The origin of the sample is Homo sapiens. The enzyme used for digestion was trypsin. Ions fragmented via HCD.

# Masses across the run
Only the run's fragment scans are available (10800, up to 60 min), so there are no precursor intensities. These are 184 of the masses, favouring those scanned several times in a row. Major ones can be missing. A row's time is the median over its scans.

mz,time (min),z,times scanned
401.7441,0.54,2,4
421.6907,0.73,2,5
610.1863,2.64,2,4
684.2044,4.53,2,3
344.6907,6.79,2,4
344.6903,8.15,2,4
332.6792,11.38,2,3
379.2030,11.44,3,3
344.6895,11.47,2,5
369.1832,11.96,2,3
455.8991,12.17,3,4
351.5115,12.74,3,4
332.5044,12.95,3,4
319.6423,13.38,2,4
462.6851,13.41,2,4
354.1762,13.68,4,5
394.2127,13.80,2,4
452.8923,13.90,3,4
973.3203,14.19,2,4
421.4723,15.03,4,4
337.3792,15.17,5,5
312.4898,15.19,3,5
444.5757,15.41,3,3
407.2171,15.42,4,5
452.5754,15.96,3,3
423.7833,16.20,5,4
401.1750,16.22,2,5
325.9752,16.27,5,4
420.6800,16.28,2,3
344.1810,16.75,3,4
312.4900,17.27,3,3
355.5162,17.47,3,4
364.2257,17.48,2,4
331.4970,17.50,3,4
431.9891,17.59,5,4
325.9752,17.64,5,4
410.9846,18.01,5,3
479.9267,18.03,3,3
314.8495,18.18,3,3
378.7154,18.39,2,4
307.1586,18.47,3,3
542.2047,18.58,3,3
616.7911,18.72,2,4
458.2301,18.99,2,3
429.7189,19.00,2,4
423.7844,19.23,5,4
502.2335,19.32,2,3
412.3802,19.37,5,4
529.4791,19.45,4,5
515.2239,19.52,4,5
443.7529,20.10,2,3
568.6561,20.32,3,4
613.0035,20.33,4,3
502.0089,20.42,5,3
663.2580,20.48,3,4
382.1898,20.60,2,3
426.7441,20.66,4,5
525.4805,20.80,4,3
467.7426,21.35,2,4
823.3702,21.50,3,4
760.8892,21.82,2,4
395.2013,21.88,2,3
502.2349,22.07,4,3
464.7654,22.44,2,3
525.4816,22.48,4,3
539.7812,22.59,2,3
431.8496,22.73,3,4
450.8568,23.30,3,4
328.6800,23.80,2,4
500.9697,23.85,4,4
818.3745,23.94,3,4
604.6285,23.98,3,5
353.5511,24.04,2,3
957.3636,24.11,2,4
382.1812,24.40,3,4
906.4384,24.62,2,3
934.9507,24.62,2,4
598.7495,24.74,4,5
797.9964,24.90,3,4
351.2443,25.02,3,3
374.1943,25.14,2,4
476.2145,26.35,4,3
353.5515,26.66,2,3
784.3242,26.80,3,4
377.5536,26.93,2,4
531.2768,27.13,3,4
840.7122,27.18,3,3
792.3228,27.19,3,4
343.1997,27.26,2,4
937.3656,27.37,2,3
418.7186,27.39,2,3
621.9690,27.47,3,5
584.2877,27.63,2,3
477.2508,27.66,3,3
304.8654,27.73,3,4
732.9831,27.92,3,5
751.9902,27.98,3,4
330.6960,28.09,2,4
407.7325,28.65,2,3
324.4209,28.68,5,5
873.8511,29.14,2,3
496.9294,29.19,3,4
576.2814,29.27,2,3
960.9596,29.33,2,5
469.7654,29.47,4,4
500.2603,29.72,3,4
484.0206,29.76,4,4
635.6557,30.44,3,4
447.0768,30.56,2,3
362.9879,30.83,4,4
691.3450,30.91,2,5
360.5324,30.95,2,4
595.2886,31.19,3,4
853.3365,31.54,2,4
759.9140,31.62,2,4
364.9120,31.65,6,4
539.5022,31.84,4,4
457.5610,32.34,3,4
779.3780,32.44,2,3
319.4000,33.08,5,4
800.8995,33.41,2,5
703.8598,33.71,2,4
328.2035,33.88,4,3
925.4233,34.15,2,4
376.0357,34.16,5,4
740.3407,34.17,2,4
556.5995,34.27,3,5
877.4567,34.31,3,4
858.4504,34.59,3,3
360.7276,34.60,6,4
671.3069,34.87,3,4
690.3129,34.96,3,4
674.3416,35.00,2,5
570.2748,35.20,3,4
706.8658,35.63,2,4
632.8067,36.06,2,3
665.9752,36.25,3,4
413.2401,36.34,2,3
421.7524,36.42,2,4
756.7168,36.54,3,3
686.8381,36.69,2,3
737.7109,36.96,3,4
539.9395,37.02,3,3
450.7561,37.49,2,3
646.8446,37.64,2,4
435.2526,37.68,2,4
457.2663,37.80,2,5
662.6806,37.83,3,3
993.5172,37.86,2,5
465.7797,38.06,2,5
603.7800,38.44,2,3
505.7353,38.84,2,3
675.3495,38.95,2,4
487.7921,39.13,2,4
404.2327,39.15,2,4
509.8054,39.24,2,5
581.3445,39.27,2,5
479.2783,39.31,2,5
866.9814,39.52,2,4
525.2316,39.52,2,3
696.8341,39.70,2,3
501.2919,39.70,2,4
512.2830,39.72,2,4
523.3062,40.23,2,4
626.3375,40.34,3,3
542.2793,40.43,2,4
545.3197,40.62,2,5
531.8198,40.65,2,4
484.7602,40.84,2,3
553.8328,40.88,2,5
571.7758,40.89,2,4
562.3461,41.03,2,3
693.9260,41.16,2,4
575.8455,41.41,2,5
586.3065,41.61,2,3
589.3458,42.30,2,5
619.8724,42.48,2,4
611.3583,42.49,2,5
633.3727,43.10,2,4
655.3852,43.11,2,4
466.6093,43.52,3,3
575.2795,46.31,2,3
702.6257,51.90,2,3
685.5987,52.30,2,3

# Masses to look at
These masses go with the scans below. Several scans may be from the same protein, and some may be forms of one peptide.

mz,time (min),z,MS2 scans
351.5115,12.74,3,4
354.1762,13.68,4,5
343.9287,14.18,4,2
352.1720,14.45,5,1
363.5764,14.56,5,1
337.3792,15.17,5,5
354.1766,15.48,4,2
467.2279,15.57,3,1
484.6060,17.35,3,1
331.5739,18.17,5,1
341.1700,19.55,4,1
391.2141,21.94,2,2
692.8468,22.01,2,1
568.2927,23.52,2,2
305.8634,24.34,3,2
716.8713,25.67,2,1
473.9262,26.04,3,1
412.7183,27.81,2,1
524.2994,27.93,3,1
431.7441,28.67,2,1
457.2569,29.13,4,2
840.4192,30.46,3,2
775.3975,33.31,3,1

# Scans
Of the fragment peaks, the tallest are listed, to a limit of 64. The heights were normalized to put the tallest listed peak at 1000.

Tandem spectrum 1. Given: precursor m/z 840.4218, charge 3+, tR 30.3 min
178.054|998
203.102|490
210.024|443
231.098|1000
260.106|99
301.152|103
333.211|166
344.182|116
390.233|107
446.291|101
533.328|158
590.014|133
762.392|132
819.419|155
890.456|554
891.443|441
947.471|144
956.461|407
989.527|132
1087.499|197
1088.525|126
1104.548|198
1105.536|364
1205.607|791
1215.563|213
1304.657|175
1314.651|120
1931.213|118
Rank 1: TEIDK[Carbamidomethyl]PSQMQVTDVQDNSISVK [tentative] or TEID[Carbamidomethyl]KPSQMQVTDVQDNSISVK [speculative]
The doubt is over which residue is modified.
From: Fibronectin (FN1, P02751), if the peptide is right
Ions assigned under the best match: 333.211 -> y3, 446.291 -> y4, 533.328 -> y5, 762.392 -> y7, 890.456 -> y8, 989.527 -> y9, 1104.548 -> y10, 1205.607 -> y11, 1304.657 -> y12, 1088.525 -> y19^2+, 231.098 -> b2, 344.182 -> b3, 956.461 -> b8, 1087.499 -> b9, 1215.563 -> b10, 1314.651 -> b11, 203.102 -> a2, 260.106 -> internal QM, 301.152 -> internal DK[Carbamidomethyl]

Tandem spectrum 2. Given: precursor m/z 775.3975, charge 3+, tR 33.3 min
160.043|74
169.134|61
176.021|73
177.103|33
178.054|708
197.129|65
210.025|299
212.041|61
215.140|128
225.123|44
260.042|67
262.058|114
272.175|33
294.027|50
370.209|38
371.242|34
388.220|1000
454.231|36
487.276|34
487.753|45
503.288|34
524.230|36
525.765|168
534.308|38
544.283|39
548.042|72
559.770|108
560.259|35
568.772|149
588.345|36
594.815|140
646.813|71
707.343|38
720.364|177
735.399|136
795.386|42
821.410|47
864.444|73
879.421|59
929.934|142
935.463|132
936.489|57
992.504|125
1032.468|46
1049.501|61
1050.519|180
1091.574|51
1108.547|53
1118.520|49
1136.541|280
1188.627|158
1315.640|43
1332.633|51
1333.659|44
Rank 1: RITYGETGGNSPVQEFTVPGSK [firm]
From: Fibronectin (FN1, P02751)
Ions assigned: 388.220 -> y4, 588.345 -> y6, 735.399 -> y7, 864.444 -> y8, 992.504 -> y9, 1091.574 -> y10, 1188.627 -> y11, 594.815 -> y11^2+, 371.242 -> b3, 534.308 -> b4, 720.364 -> b6, 821.410 -> b7, 935.463 -> b9, 1049.501 -> b10, 1136.541 -> b11, 568.772 -> b11^2+, 1332.633 -> b13, 795.386 -> b15^2+, 370.209 -> y4-H2O, 487.753 -> y9-H2O^2+, 1032.468 -> b10-NH3, 1118.520 -> b11-H2O, 559.770 -> b11-H2O^2+, 560.259 -> b11-NH3^2+, 1315.640 -> b13-NH3, 169.134 -> internal PV-CO, 197.129 -> internal PV, 215.140 -> internal IT, 454.231 -> internal PVQE

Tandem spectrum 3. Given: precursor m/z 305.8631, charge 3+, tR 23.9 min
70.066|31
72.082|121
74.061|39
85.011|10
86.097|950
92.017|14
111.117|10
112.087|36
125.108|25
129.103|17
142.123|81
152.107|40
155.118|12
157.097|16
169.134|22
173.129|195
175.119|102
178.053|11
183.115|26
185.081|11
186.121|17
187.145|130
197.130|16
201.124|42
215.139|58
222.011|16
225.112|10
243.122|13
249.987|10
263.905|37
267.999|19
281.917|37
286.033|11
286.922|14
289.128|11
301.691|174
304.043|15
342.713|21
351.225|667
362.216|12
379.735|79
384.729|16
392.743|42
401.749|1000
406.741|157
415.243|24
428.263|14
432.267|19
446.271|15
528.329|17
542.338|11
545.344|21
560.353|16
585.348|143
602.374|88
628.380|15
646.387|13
Rank 1: LTVGLTRR [firm]
From: Fibronectin (FN1, P02751)
Ions assigned: 175.119 -> y1, 432.267 -> y3, 602.374 -> y5, 301.691 -> y5^2+, 351.225 -> y6^2+, 401.749 -> y7^2+, 215.139 -> b2, 415.243 -> y3-NH3, 528.329 -> y4-NH3, 585.348 -> y5-NH3, 342.713 -> y6-NH3^2+, 392.743 -> y7-H2O^2+, 197.130 -> b2-H2O, 187.145 -> a2, 129.103 -> internal VG-CO, 157.097 -> internal VG, 173.129 -> internal TV-CO, 183.115 -> internal TV-H2O, 201.124 -> internal TV, 428.263 -> internal GLTR, 72.082 -> immonium V, 74.061 -> immonium T, 86.097 -> immonium L/I, 112.087 -> immonium R-NH3

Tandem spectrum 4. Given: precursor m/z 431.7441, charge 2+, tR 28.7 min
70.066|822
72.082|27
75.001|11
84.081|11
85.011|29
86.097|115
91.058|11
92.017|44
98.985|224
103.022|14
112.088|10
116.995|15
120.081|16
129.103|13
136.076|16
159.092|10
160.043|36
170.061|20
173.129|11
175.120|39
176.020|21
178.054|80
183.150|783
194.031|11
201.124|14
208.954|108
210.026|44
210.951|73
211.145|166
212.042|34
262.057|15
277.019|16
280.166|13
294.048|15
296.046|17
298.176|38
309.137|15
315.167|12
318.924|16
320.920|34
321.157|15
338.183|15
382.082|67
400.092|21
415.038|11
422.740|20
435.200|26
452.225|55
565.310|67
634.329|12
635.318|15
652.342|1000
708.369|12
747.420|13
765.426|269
Rank 1: PISINYR [firm]
From: Fibronectin (FN1, P02751)
Ions assigned: 175.120 -> y1, 338.183 -> y2, 452.225 -> y3, 565.310 -> y4, 652.342 -> y5, 765.426 -> y6, 211.145 -> b2, 298.176 -> b3, 321.157 -> y2-NH3, 435.200 -> y3-NH3, 634.329 -> y5-H2O, 635.318 -> y5-NH3, 747.420 -> y6-H2O, 280.166 -> b3-H2O, 183.150 -> a2, 422.740 -> precursor-H2O^2+, 173.129 -> internal IS-CO, 201.124 -> internal IS, 315.167 -> internal SIN, 70.066 -> immonium P, 86.097 -> immonium L/I, 112.088 -> immonium R-NH3, 136.076 -> immonium Y

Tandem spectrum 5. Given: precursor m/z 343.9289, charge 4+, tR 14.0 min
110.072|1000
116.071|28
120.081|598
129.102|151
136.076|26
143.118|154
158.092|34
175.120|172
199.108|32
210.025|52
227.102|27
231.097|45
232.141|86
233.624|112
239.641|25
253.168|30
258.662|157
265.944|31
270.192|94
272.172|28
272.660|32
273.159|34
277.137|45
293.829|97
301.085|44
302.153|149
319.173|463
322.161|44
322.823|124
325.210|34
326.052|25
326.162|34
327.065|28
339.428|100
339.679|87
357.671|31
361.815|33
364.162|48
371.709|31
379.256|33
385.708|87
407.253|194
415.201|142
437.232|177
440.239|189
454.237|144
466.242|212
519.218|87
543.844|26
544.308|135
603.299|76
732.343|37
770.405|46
Rank 1: IRHHPEHFSGR [firm]
From: Fibronectin (FN1, P02751)
Ions assigned: 175.120 -> y1, 232.141 -> y2, 319.173 -> y3, 466.242 -> y4, 233.624 -> y4^2+, 603.299 -> y5, 302.153 -> y5^2+, 732.343 -> y6, 415.201 -> y7^2+, 277.137 -> y7^3+, 322.823 -> y8^3+, 270.192 -> b2, 407.253 -> b3, 544.308 -> b4, 272.660 -> b4^2+, 770.405 -> b6, 385.708 -> b6^2+, 454.237 -> b7^2+, 158.092 -> y1-NH3, 357.671 -> y6-H2O^2+, 253.168 -> b2-NH3, 379.256 -> a3, 339.428 -> precursor-H2O^4+, 339.679 -> precursor-NH3^4+, 199.108 -> internal PE-CO, 227.102 -> internal PE, 364.162 -> internal HPE, 110.072 -> immonium H, 120.081 -> immonium F

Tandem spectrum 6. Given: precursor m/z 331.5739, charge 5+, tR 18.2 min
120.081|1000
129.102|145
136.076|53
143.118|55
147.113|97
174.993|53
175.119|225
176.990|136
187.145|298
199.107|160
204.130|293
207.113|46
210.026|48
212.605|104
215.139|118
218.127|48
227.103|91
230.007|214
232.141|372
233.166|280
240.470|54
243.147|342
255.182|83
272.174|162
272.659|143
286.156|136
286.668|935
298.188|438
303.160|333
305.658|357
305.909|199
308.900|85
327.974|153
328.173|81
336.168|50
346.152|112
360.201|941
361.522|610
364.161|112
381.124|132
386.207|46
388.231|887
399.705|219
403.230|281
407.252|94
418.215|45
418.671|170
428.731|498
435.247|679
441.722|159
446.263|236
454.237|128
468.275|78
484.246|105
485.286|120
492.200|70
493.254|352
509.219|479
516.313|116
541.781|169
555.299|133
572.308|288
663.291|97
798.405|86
Rank 1: [Formyl]-IRHHPEHFSGRPR [good]
From: Fibronectin (FN1, P02751)
Ions assigned: 175.119 -> y1, 272.174 -> y2, 286.668 -> y5^2+, 360.201 -> y6^2+, 240.470 -> y6^3+, 428.731 -> y7^2+, 286.156 -> y7^3+, 493.254 -> y8^2+, 541.781 -> y9^2+, 361.522 -> y9^3+, 298.188 -> b2, 435.247 -> b3, 218.127 -> b3^2+, 572.308 -> b4, 798.405 -> b6, 399.705 -> b6^2+, 555.299 -> y5-NH3, 484.246 -> y8-H2O^2+, 407.252 -> a3, 327.974 -> precursor-H2O^5+, 328.173 -> precursor-NH3^5+, 199.107 -> internal PE-CO, 227.103 -> internal PE, 346.152 -> internal HPE-H2O, 364.161 -> internal HPE, 120.081 -> immonium F

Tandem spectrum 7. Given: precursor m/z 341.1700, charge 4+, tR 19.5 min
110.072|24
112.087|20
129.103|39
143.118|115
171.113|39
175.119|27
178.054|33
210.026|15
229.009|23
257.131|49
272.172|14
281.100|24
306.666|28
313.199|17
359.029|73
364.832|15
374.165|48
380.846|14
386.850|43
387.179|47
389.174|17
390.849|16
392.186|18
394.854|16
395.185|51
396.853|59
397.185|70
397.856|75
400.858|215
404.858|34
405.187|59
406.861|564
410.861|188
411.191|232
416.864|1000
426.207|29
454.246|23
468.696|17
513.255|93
Rank 1: LGVRPSQGGEAPR plus a calcium ion in place of two protons (+37.947 Da), site not determined [good]
From: Fibronectin (FN1, P02751)
Ions assigned: 175.119 -> y1, 272.172 -> y2, 468.696 -> y9^2+, 364.832 -> y10^3+, 397.856 -> y11^3+, 416.864 -> y12^3+, 171.113 -> b2, 143.118 -> a2, 313.199 -> internal GVR, 112.087 -> immonium R-NH3

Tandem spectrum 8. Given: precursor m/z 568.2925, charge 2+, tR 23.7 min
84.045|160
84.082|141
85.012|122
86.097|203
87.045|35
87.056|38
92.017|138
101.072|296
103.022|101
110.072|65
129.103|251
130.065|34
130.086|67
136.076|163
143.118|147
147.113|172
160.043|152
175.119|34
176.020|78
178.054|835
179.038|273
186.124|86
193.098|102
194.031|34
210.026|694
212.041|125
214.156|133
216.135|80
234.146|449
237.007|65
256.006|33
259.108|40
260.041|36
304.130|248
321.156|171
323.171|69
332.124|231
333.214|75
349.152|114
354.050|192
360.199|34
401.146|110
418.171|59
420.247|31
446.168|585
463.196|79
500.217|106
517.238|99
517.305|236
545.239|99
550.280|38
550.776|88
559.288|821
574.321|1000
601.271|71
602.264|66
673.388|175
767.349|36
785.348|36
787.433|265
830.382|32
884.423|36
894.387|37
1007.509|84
Rank 1: no confident match

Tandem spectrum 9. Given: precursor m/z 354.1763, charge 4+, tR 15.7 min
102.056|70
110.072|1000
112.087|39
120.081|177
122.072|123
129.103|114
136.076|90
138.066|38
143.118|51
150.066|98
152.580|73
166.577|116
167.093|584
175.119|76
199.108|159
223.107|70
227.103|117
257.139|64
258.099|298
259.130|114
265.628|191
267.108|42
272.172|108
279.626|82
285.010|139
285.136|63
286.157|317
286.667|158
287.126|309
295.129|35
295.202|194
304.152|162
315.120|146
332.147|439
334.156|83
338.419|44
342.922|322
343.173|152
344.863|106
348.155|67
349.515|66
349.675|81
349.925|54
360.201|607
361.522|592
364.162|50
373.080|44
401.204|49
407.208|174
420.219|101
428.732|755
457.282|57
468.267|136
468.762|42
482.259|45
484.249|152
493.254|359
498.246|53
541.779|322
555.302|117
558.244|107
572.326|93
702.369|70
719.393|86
Rank 1: HH[Carbamidomethyl]PEHFSGRPR [speculative] or H[Carbamidomethyl]HPEHFSGRPR [speculative] or [Carbamidomethyl]-HHPEHFSGRPR [speculative]
The doubt is over which residue is modified.
From: Fibronectin (FN1, P02751), if the peptide is right
Ions assigned under the best match: 175.119 -> y1, 272.172 -> y2, 572.326 -> y5, 286.667 -> y5^2+, 719.393 -> y6, 360.201 -> y6^2+, 428.732 -> y7^2+, 286.157 -> y7^3+, 493.254 -> y8^2+, 541.779 -> y9^2+, 361.522 -> y9^3+, 332.147 -> b2, 166.577 -> b2^2+, 558.244 -> b4, 279.626 -> b4^2+, 348.155 -> b5^2+, 468.267 -> y4-NH3, 555.302 -> y5-NH3, 702.369 -> y6-NH3, 420.219 -> y7-NH3^2+, 484.249 -> y8-H2O^2+, 304.152 -> a2, 401.204 -> a3, 349.675 -> precursor-H2O^4+, 349.925 -> precursor-NH3^4+, 199.108 -> internal PE-CO, 227.103 -> internal PE, 257.139 -> internal HF-CO, 267.108 -> internal EH, 285.136 -> internal HF, 364.162 -> internal PEH, 102.056 -> immonium E, 110.072 -> immonium H, 112.087 -> immonium R-NH3, 120.081 -> immonium F

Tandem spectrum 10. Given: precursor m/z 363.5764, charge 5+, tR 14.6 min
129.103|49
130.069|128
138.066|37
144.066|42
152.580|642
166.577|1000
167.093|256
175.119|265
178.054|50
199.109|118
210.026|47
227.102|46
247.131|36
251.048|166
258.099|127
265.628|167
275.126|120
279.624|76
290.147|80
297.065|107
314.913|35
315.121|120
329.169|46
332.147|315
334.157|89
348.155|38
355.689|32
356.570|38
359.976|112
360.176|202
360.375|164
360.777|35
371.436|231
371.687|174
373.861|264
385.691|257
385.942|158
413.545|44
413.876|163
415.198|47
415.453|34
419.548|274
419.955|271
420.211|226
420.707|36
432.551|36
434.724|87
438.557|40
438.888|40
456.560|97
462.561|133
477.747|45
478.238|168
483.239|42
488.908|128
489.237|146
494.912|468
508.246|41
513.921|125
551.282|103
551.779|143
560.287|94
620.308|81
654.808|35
Rank 1: HH[Carbamidomethyl]PEHFSGRPREDR [speculative] or H[Carbamidomethyl]HPEHFSGRPREDR [speculative] or [Carbamidomethyl]-HHPEHFSGRPREDR [speculative]
The doubt is over which residue is modified.
From: Fibronectin (FN1, P02751), if the peptide is right
Ions assigned under the best match: 175.119 -> y1, 290.147 -> y2, 560.287 -> y9^2+, 373.861 -> y9^3+, 419.548 -> y10^3+, 462.561 -> y11^3+, 494.912 -> y12^3+, 332.147 -> b2, 166.577 -> b2^2+, 279.624 -> b4^2+, 348.155 -> b5^2+, 434.724 -> y7-NH3^2+, 477.747 -> y8-H2O^2+, 478.238 -> y8-NH3^2+, 551.282 -> y9-H2O^2+, 551.779 -> y9-NH3^2+, 620.308 -> y10-NH3^2+, 359.976 -> precursor-H2O^5+, 360.176 -> precursor-NH3^5+, 199.109 -> internal PE-CO, 227.102 -> internal PE, 360.375 -> precursor-NH3^5+ iso1

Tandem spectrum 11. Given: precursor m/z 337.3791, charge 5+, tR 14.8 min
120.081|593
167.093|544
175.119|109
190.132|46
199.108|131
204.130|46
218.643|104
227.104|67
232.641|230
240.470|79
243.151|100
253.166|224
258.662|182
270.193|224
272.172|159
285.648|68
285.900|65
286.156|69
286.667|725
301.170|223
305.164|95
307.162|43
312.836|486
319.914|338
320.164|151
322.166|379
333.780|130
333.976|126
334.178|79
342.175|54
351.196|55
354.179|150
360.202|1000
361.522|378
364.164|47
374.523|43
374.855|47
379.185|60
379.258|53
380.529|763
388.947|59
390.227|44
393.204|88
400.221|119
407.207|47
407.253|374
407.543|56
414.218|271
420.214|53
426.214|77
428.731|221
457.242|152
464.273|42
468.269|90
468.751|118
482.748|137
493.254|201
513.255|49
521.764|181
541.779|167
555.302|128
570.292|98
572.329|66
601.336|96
Rank 1: IRHH[Carbamidomethyl]PEHFSGRPR [tentative] or IRH[Carbamidomethyl]HPEHFSGRPR [speculative]
The doubt is over which residue is modified.
From: Fibronectin (FN1, P02751), if the peptide is right
Ions assigned under the best match: 175.119 -> y1, 272.172 -> y2, 243.151 -> y4^2+, 572.329 -> y5, 286.667 -> y5^2+, 360.202 -> y6^2+, 240.470 -> y6^3+, 428.731 -> y7^2+, 286.156 -> y7^3+, 493.254 -> y8^2+, 541.779 -> y9^2+, 361.522 -> y9^3+, 426.214 -> y10^3+, 270.193 -> b2, 407.253 -> b3, 204.130 -> b3^2+, 601.336 -> b4, 301.170 -> b4^2+, 414.218 -> b6^2+, 482.748 -> b7^2+, 322.166 -> b7^3+, 468.269 -> y4-NH3, 555.302 -> y5-NH3, 351.196 -> y6-H2O^2+, 420.214 -> y7-NH3^2+, 253.166 -> b2-NH3, 390.227 -> b3-NH3, 379.258 -> a3, 333.780 -> precursor-H2O^5+, 333.976 -> precursor-NH3^5+, 199.108 -> internal PE-CO, 227.104 -> internal PE, 364.164 -> internal PEH, 120.081 -> immonium F, 334.178 -> precursor-NH3^5+ iso1

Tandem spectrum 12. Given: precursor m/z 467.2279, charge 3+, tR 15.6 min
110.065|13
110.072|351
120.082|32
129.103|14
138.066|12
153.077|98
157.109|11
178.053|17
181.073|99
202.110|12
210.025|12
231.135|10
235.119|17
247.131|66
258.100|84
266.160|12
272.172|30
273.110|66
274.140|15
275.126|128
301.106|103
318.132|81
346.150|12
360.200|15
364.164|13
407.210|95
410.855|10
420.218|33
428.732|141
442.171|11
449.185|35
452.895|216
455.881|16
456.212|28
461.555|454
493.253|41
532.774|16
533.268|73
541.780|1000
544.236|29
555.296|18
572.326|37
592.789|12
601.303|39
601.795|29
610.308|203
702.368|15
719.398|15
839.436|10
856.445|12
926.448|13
Compared with scan 6, the neutral mass is about 254.17 Da lighter. Shared peaks include that scan's y2, y6^2+, y7^2+, y8^2+ and y9^2+. Moved by the same mass: that scan's b3 to 181.073 (b1 here), b4 to 318.132 (b2 here).
Rank 1: [Carbamyl]-HHPEHFSGRPR [good]
From: Fibronectin (FN1, P02751)
Ions assigned: 272.172 -> y2, 572.326 -> y5, 719.398 -> y6, 360.200 -> y6^2+, 428.732 -> y7^2+, 493.253 -> y8^2+, 541.780 -> y9^2+, 610.308 -> y10^2+, 407.210 -> y10^3+, 181.073 -> b1, 318.132 -> b2, 157.109 -> y1-H2O, 555.296 -> y5-NH3, 702.368 -> y6-NH3, 839.436 -> y7-NH3, 420.218 -> y7-NH3^2+, 532.774 -> y9-H2O^2+, 533.268 -> y9-NH3^2+, 601.303 -> y10-H2O^2+, 601.795 -> y10-NH3^2+, 153.077 -> a1, 461.555 -> precursor-NH3^3+, 235.119 -> internal HP, 346.150 -> internal HPE-H2O, 364.164 -> internal HPE, 110.072 -> immonium H, 120.082 -> immonium F

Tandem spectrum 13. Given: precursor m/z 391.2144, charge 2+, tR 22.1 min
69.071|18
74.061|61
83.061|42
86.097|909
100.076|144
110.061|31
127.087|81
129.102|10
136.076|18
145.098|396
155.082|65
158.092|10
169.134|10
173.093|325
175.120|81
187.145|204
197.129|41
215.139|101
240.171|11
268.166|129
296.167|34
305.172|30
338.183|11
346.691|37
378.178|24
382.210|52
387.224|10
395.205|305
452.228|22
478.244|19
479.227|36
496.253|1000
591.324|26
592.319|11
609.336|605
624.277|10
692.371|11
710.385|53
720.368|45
Rank 1: ATITGYR [firm]
From: Fibronectin (FN1, P02751)
Ions assigned: 175.120 -> y1, 338.183 -> y2, 395.205 -> y3, 496.253 -> y4, 609.336 -> y5, 305.172 -> y5^2+, 710.385 -> y6, 173.093 -> b2, 387.224 -> b4, 158.092 -> y1-NH3, 378.178 -> y3-NH3, 478.244 -> y4-H2O, 479.227 -> y4-NH3, 591.324 -> y5-H2O, 296.167 -> y5-H2O^2+, 692.371 -> y6-H2O, 346.691 -> y6-H2O^2+, 155.082 -> b2-H2O, 268.166 -> b3-H2O, 145.098 -> a2, 382.210 -> precursor-H2O^2+, 187.145 -> internal TI-CO, 197.129 -> internal TI-H2O, 215.139 -> internal TI, 74.061 -> immonium T, 86.097 -> immonium L/I, 136.076 -> immonium Y

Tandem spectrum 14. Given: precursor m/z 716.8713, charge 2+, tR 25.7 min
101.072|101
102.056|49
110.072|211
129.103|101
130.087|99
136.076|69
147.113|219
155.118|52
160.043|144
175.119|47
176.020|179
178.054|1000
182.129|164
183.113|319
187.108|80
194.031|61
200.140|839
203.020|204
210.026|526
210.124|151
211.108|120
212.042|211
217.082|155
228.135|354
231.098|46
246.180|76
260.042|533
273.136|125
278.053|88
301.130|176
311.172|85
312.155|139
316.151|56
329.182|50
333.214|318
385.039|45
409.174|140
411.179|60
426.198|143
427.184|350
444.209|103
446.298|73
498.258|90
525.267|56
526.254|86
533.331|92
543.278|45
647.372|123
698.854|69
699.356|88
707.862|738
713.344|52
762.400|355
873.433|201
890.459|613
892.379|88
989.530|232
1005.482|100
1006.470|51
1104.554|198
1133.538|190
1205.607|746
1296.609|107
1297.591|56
Rank 1: QVTDVQDNSISVK [firm]
From: Fibronectin (FN1, P02751)
Ions assigned: 147.113 -> y1, 246.180 -> y2, 333.214 -> y3, 446.298 -> y4, 533.331 -> y5, 647.372 -> y6, 762.400 -> y7, 890.459 -> y8, 989.530 -> y9, 1104.554 -> y10, 1205.607 -> y11, 228.135 -> b2, 329.182 -> b3, 444.209 -> b4, 543.278 -> b5, 129.103 -> y1-H2O, 130.087 -> y1-NH3, 873.433 -> y8-NH3, 210.124 -> b2-H2O, 211.108 -> b2-NH3, 311.172 -> b3-H2O, 312.155 -> b3-NH3, 426.198 -> b4-H2O, 427.184 -> b4-NH3, 525.267 -> b5-H2O, 526.254 -> b5-NH3, 101.072 -> a1, 200.140 -> a2, 707.862 -> precursor-H2O^2+, 187.108 -> internal SV, 217.082 -> internal TD, 316.151 -> internal VTD

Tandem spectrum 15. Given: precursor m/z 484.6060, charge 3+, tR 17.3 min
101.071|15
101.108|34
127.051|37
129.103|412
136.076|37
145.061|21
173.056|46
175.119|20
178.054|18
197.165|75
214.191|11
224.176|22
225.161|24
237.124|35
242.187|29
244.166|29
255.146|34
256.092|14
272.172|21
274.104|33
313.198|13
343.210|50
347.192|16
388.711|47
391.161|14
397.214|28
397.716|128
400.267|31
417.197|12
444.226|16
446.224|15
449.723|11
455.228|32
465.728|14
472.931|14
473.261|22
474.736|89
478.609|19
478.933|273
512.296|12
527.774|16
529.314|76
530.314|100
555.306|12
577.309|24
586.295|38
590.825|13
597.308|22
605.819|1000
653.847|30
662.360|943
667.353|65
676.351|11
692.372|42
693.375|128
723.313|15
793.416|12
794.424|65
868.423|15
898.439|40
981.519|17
Rank 1: KLGVRPSQGGEAPR [firm]
From: Fibronectin (FN1, P02751)
Ions assigned: 175.119 -> y1, 272.172 -> y2, 343.210 -> y3, 586.295 -> y6, 898.439 -> y9, 449.723 -> y9^2+, 527.774 -> y10^2+, 577.309 -> y11^2+, 605.819 -> y12^2+, 662.360 -> y13^2+, 242.187 -> b2, 555.306 -> b11^2+, 590.825 -> b12^2+, 255.146 -> y2-NH3, 455.228 -> y4-NH3, 597.308 -> y12-NH3^2+, 653.847 -> y13-NH3^2+, 224.176 -> b2-H2O, 225.161 -> b2-NH3, 101.108 -> a1, 214.191 -> a2, 478.609 -> precursor-H2O^3+, 478.933 -> precursor-NH3^3+, 313.198 -> internal GVR, 101.071 -> immonium Q

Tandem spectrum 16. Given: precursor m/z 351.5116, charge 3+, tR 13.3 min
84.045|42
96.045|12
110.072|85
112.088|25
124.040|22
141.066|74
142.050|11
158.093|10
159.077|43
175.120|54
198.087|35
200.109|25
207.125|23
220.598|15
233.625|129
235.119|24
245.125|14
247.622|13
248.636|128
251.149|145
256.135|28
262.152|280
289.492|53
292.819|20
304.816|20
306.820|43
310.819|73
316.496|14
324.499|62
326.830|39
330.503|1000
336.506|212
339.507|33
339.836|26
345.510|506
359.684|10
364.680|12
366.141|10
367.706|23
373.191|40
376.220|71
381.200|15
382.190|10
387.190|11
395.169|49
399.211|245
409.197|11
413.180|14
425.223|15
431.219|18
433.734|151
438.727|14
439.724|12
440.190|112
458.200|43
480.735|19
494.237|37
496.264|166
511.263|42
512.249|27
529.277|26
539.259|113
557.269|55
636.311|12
Rank 1: [Carbamidomethyl]-EDRVPHSR [fair] or E[Carbamidomethyl]DRVPHSR [speculative]
The doubt is over which residue is modified.
From: Fibronectin (FN1, P02751)
Ions assigned under the best match: 175.120 -> y1, 262.152 -> y2, 399.211 -> y3, 200.109 -> y3^2+, 496.264 -> y4, 248.636 -> y4^2+, 376.220 -> y6^2+, 251.149 -> y6^3+, 433.734 -> y7^2+, 289.492 -> y7^3+, 458.200 -> b3, 557.269 -> b4, 158.093 -> y1-NH3, 245.125 -> y2-NH3, 381.200 -> y3-H2O, 367.706 -> y6-NH3^2+, 425.223 -> y7-NH3^2+, 440.190 -> b3-H2O, 220.598 -> b3-H2O^2+, 539.259 -> b4-H2O, 636.311 -> b5-H2O, 387.190 -> b6-H2O^2+, 159.077 -> a1, 529.277 -> a4, 345.510 -> precursor-H2O^3+, 207.125 -> internal PH-CO, 235.119 -> internal PH, 84.045 -> immonium E-H2O, 110.072 -> immonium H, 112.088 -> immonium R-NH3

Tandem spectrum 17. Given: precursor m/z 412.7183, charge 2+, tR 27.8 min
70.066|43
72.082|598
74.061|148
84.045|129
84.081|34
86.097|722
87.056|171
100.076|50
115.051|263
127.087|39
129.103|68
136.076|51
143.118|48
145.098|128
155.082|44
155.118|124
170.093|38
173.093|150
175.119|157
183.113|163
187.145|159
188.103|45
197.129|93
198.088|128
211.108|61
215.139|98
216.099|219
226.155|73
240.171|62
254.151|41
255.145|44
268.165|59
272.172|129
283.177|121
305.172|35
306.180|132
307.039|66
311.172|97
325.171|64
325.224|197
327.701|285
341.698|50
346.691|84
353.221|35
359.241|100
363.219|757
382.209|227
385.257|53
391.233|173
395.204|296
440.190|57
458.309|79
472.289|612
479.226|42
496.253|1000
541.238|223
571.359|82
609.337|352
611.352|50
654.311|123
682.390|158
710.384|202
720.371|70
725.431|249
Compared with scan 13, the neutral mass is about 43.01 Da heavier. The peaks in common include that scan's y1, y3, y4, y5, y5^2+ and y6. Moved by the same mass: scan 13's b2 to 216.099.
Rank 1: [Carbamyl]-ATITGYR [good]
From: Fibronectin (FN1, P02751)
Ions assigned: 175.119 -> y1, 395.204 -> y3, 496.253 -> y4, 609.337 -> y5, 305.172 -> y5^2+, 710.384 -> y6, 115.051 -> b1, 216.099 -> b2, 479.226 -> y4-NH3, 346.691 -> y6-H2O^2+, 198.088 -> b2-H2O, 311.172 -> b3-H2O, 87.056 -> a1, 188.103 -> a2, 74.061 -> immonium T, 86.097 -> immonium L/I, 136.076 -> immonium Y

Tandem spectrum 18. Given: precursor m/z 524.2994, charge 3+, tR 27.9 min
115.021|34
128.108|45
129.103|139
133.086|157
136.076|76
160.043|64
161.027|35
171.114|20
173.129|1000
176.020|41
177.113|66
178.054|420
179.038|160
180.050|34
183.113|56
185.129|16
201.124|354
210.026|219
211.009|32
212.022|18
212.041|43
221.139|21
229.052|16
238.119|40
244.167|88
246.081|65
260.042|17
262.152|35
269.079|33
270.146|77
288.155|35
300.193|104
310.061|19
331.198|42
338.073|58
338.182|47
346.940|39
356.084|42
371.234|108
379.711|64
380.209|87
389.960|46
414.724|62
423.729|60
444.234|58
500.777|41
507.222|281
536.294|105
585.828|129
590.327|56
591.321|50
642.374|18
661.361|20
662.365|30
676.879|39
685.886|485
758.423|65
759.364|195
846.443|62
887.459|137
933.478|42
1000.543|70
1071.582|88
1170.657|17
Rank 1: TVSLVAIKGNQESPK [firm]
From: Fibronectin (FN1, P02751)
Ions assigned: 244.167 -> y2, 331.198 -> y3, 759.364 -> y7, 887.459 -> y8, 444.234 -> y8^2+, 1000.543 -> y9, 500.777 -> y9^2+, 1071.582 -> y10, 536.294 -> y10^2+, 1170.657 -> y11, 585.828 -> y11^2+, 642.374 -> y12^2+, 685.886 -> y13^2+, 201.124 -> b2, 288.155 -> b3, 129.103 -> y1-H2O, 676.879 -> y13-H2O^2+, 183.113 -> b2-H2O, 270.146 -> b3-H2O, 173.129 -> a2, 171.114 -> internal VA, 185.129 -> internal AI, 300.193 -> internal VSL

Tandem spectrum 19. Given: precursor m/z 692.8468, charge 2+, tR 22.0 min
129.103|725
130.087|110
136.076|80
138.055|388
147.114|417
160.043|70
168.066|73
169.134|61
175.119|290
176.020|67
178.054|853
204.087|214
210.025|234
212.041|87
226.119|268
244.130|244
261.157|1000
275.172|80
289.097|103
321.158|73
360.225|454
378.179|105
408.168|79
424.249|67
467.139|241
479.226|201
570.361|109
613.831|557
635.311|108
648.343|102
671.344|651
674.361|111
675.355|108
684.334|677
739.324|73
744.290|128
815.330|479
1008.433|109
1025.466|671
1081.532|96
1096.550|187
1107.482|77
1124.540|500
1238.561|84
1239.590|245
Rank 1: [Carbamyl]-DGQERDAPIVNK [fair]
From: Fibronectin (FN1, P02751), if the peptide is right
Ions assigned: 147.114 -> y1, 261.157 -> y2, 360.225 -> y3, 570.361 -> y5, 613.831 -> y11^2+, 744.290 -> b6, 815.330 -> b7, 408.168 -> b7^2+, 1025.466 -> b9, 1124.540 -> b10, 129.103 -> y1-H2O, 130.087 -> y1-NH3, 244.130 -> y2-NH3, 1008.433 -> b9-NH3, 684.334 -> precursor-NH3^2+

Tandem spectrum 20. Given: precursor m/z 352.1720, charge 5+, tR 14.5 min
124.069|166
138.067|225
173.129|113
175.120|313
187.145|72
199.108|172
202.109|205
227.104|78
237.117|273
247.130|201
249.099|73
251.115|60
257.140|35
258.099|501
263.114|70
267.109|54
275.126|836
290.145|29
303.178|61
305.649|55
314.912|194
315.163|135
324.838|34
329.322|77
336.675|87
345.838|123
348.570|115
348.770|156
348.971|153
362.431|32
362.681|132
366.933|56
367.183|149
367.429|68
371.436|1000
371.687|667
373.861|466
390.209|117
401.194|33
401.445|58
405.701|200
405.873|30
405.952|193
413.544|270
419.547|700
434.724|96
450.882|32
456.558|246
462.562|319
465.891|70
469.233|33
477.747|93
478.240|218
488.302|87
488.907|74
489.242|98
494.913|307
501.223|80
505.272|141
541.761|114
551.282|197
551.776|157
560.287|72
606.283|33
Rank 1: HHPEHFSGRPREDR [good]
From: Fibronectin (FN1, P02751)
Ions assigned: 175.120 -> y1, 290.145 -> y2, 336.675 -> y5^2+, 324.838 -> y8^3+, 560.287 -> y9^2+, 373.861 -> y9^3+, 419.547 -> y10^3+, 462.562 -> y11^3+, 494.913 -> y12^3+, 275.126 -> b2, 138.067 -> b2^2+, 501.223 -> b4, 251.115 -> b4^2+, 434.724 -> y7-NH3^2+, 477.747 -> y8-H2O^2+, 478.240 -> y8-NH3^2+, 551.282 -> y9-H2O^2+, 551.776 -> y9-NH3^2+, 247.130 -> a2, 348.570 -> precursor-H2O^5+, 348.770 -> precursor-NH3^5+, 199.108 -> internal PE-CO, 227.104 -> internal PE, 249.099 -> internal EH-H2O, 267.109 -> internal EH, 348.971 -> precursor-NH3^5+ iso1

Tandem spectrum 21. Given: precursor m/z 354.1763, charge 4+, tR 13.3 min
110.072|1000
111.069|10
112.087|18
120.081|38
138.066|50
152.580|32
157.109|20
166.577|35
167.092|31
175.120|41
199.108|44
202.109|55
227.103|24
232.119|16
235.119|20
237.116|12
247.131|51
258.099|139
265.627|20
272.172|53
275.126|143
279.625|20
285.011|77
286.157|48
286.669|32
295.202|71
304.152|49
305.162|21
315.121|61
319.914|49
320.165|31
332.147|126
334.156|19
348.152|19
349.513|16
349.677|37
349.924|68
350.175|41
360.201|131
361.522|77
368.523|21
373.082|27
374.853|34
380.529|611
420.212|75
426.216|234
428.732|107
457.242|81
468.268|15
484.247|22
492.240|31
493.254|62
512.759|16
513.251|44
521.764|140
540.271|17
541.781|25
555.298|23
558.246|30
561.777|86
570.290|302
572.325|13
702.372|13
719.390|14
Rank 1: HHPE[Carbamidomethyl]HFSGRPR [tentative] or HHPEH[Carbamidomethyl]FSGRPR [speculative] or HH[Carbamidomethyl]PEHFSGRPR [speculative] or H[Carbamidomethyl]HPEHFSGRPR [speculative]
The doubt is over which residue is modified.
From: Fibronectin (FN1, P02751), if the peptide is right
Ions assigned under the best match: 175.120 -> y1, 272.172 -> y2, 572.325 -> y5, 286.669 -> y5^2+, 719.390 -> y6, 360.201 -> y6^2+, 428.732 -> y7^2+, 286.157 -> y7^3+, 521.764 -> y8^2+, 570.290 -> y9^2+, 380.529 -> y9^3+, 426.216 -> y10^3+, 319.914 -> y10^4+, 275.126 -> b2, 138.066 -> b2^2+, 558.246 -> b4, 279.625 -> b4^2+, 348.152 -> b5^2+, 157.109 -> y1-H2O, 468.268 -> y4-NH3, 555.298 -> y5-NH3, 702.372 -> y6-NH3, 512.759 -> y8-H2O^2+, 513.251 -> y8-NH3^2+, 561.777 -> y9-NH3^2+, 247.131 -> a2, 349.677 -> precursor-H2O^4+, 349.924 -> precursor-NH3^4+, 235.119 -> internal HP, 110.072 -> immonium H, 112.087 -> immonium R-NH3, 120.081 -> immonium F, 320.165 -> y10^4+ iso1, 350.175 -> precursor-NH3^4+ iso1

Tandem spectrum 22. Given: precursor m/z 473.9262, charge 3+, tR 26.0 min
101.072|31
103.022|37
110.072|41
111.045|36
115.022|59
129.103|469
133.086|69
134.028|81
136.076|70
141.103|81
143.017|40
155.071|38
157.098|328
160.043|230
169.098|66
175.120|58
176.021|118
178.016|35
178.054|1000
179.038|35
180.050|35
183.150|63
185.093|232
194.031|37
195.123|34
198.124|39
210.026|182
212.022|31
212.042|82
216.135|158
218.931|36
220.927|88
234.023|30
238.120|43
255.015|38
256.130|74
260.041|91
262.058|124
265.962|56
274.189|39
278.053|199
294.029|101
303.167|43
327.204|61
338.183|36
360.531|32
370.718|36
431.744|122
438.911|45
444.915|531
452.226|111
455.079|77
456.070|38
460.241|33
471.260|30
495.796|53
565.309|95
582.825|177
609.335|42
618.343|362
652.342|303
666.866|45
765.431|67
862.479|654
Compared with scan 4, this peptide measures about 557.28 Da heavier. Recurring here: that scan's y1, y2, y3, y4, y5 and y6.
Rank 1: SPASSKPISINYR [firm]
From: Fibronectin (FN1, P02751)
Ions assigned: 175.120 -> y1, 338.183 -> y2, 452.226 -> y3, 565.309 -> y4, 652.342 -> y5, 765.431 -> y6, 862.479 -> y7, 431.744 -> y7^2+, 495.796 -> y8^2+, 582.825 -> y10^2+, 618.343 -> y11^2+, 666.866 -> y12^2+, 444.915 -> y12^3+, 185.093 -> b2, 256.130 -> b3, 609.335 -> y11-H2O^2+, 238.120 -> b3-H2O, 157.098 -> a2, 303.167 -> internal SSK, 471.260 -> internal PASSK, 136.076 -> immonium Y

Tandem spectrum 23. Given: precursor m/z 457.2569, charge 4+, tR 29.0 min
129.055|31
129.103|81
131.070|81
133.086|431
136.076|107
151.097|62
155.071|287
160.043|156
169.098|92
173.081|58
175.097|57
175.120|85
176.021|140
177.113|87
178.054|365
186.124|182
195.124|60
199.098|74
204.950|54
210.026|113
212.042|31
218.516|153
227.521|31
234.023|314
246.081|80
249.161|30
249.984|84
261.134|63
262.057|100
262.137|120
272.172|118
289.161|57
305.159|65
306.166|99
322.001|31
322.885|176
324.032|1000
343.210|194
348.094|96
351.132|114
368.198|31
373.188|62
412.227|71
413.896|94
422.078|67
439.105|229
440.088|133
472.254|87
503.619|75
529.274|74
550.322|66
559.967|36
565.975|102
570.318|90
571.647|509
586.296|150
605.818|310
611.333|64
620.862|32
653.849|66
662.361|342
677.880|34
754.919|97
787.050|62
Compared with scan 15, this peptide measures about 374.20 Da heavier. Shared peaks include scan 15's y1, y2, y3, y6, y12^2+ and y13^2+.
Rank 1: IGFK[Carbamidomethyl]LGVRPSQGGEAPR [fair] or [Carbamidomethyl]-IGFKLGVRPSQGGEAPR [speculative]
The doubt is over which residue is modified.
From: Fibronectin (FN1, P02751)
Ions assigned under the best match: 175.120 -> y1, 272.172 -> y2, 343.210 -> y3, 472.254 -> y4, 529.274 -> y5, 586.296 -> y6, 605.818 -> y12^2+, 662.361 -> y13^2+, 754.919 -> y14^2+, 503.619 -> y14^3+, 571.647 -> y16^3+, 620.862 -> b11^2+, 677.880 -> b13^2+, 653.849 -> y13-NH3^2+

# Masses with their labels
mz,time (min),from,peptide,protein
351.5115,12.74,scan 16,[Carbamidomethyl]-EDRVPHSR (site uncertain),FN1
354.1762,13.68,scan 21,HHPE[Carbamidomethyl]HFSGRPR (only a guess),"FN1, if the peptide is right"
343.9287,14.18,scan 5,IRHHPEHFSGR,FN1
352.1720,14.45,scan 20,HHPEHFSGRPREDR,FN1
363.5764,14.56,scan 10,HH[Carbamidomethyl]PEHFSGRPREDR (only a guess),"FN1, if the peptide is right"
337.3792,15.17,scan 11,IRHH[Carbamidomethyl]PEHFSGRPR (only a guess),"FN1, if the peptide is right"
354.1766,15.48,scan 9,HH[Carbamidomethyl]PEHFSGRPR (only a guess),"FN1, if the peptide is right"
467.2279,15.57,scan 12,[Carbamyl]-HHPEHFSGRPR,FN1
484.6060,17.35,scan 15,KLGVRPSQGGEAPR,FN1
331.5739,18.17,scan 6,[Formyl]-IRHHPEHFSGRPR,FN1
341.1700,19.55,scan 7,"LGVRPSQGGEAPR and a calcium ion in place of two protons (+37.947 Da), position not fixed by the fragments",FN1
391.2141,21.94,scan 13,ATITGYR,FN1
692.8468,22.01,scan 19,[Carbamyl]-DGQERDAPIVNK (uncertain),"FN1, if the peptide is right"
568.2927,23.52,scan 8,unknown,-
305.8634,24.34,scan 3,LTVGLTRR,FN1
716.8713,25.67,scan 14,QVTDVQDNSISVK,FN1
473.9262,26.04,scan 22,SPASSKPISINYR,FN1
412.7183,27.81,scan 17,[Carbamyl]-ATITGYR,FN1
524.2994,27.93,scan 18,TVSLVAIKGNQESPK,FN1
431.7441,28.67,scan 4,PISINYR,FN1
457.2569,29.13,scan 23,IGFK[Carbamidomethyl]LGVRPSQGGEAPR (site uncertain),FN1
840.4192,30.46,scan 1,TEIDK[Carbamidomethyl]PSQMQVTDVQDNSISVK (only a guess),"FN1, if the peptide is right"
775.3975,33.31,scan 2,RITYGETGGNSPVQEFTVPGSK,FN1

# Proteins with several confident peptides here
- Scans 2, 3, 4, 5, 6, 7, 12, 13, 14, 15, 16, 17, 18, 20, 22 and 23: 15 peptides of Fibronectin (FN1, P02751). These scans cover residues 1029-1036, 1063-1077, 1113-1129, 1474-1501, 1570-1591, 1618-1630 and 1640-1652 of its 2477 residues. Scans 1, 9, 10, 11, 19 and 21 may belong here too.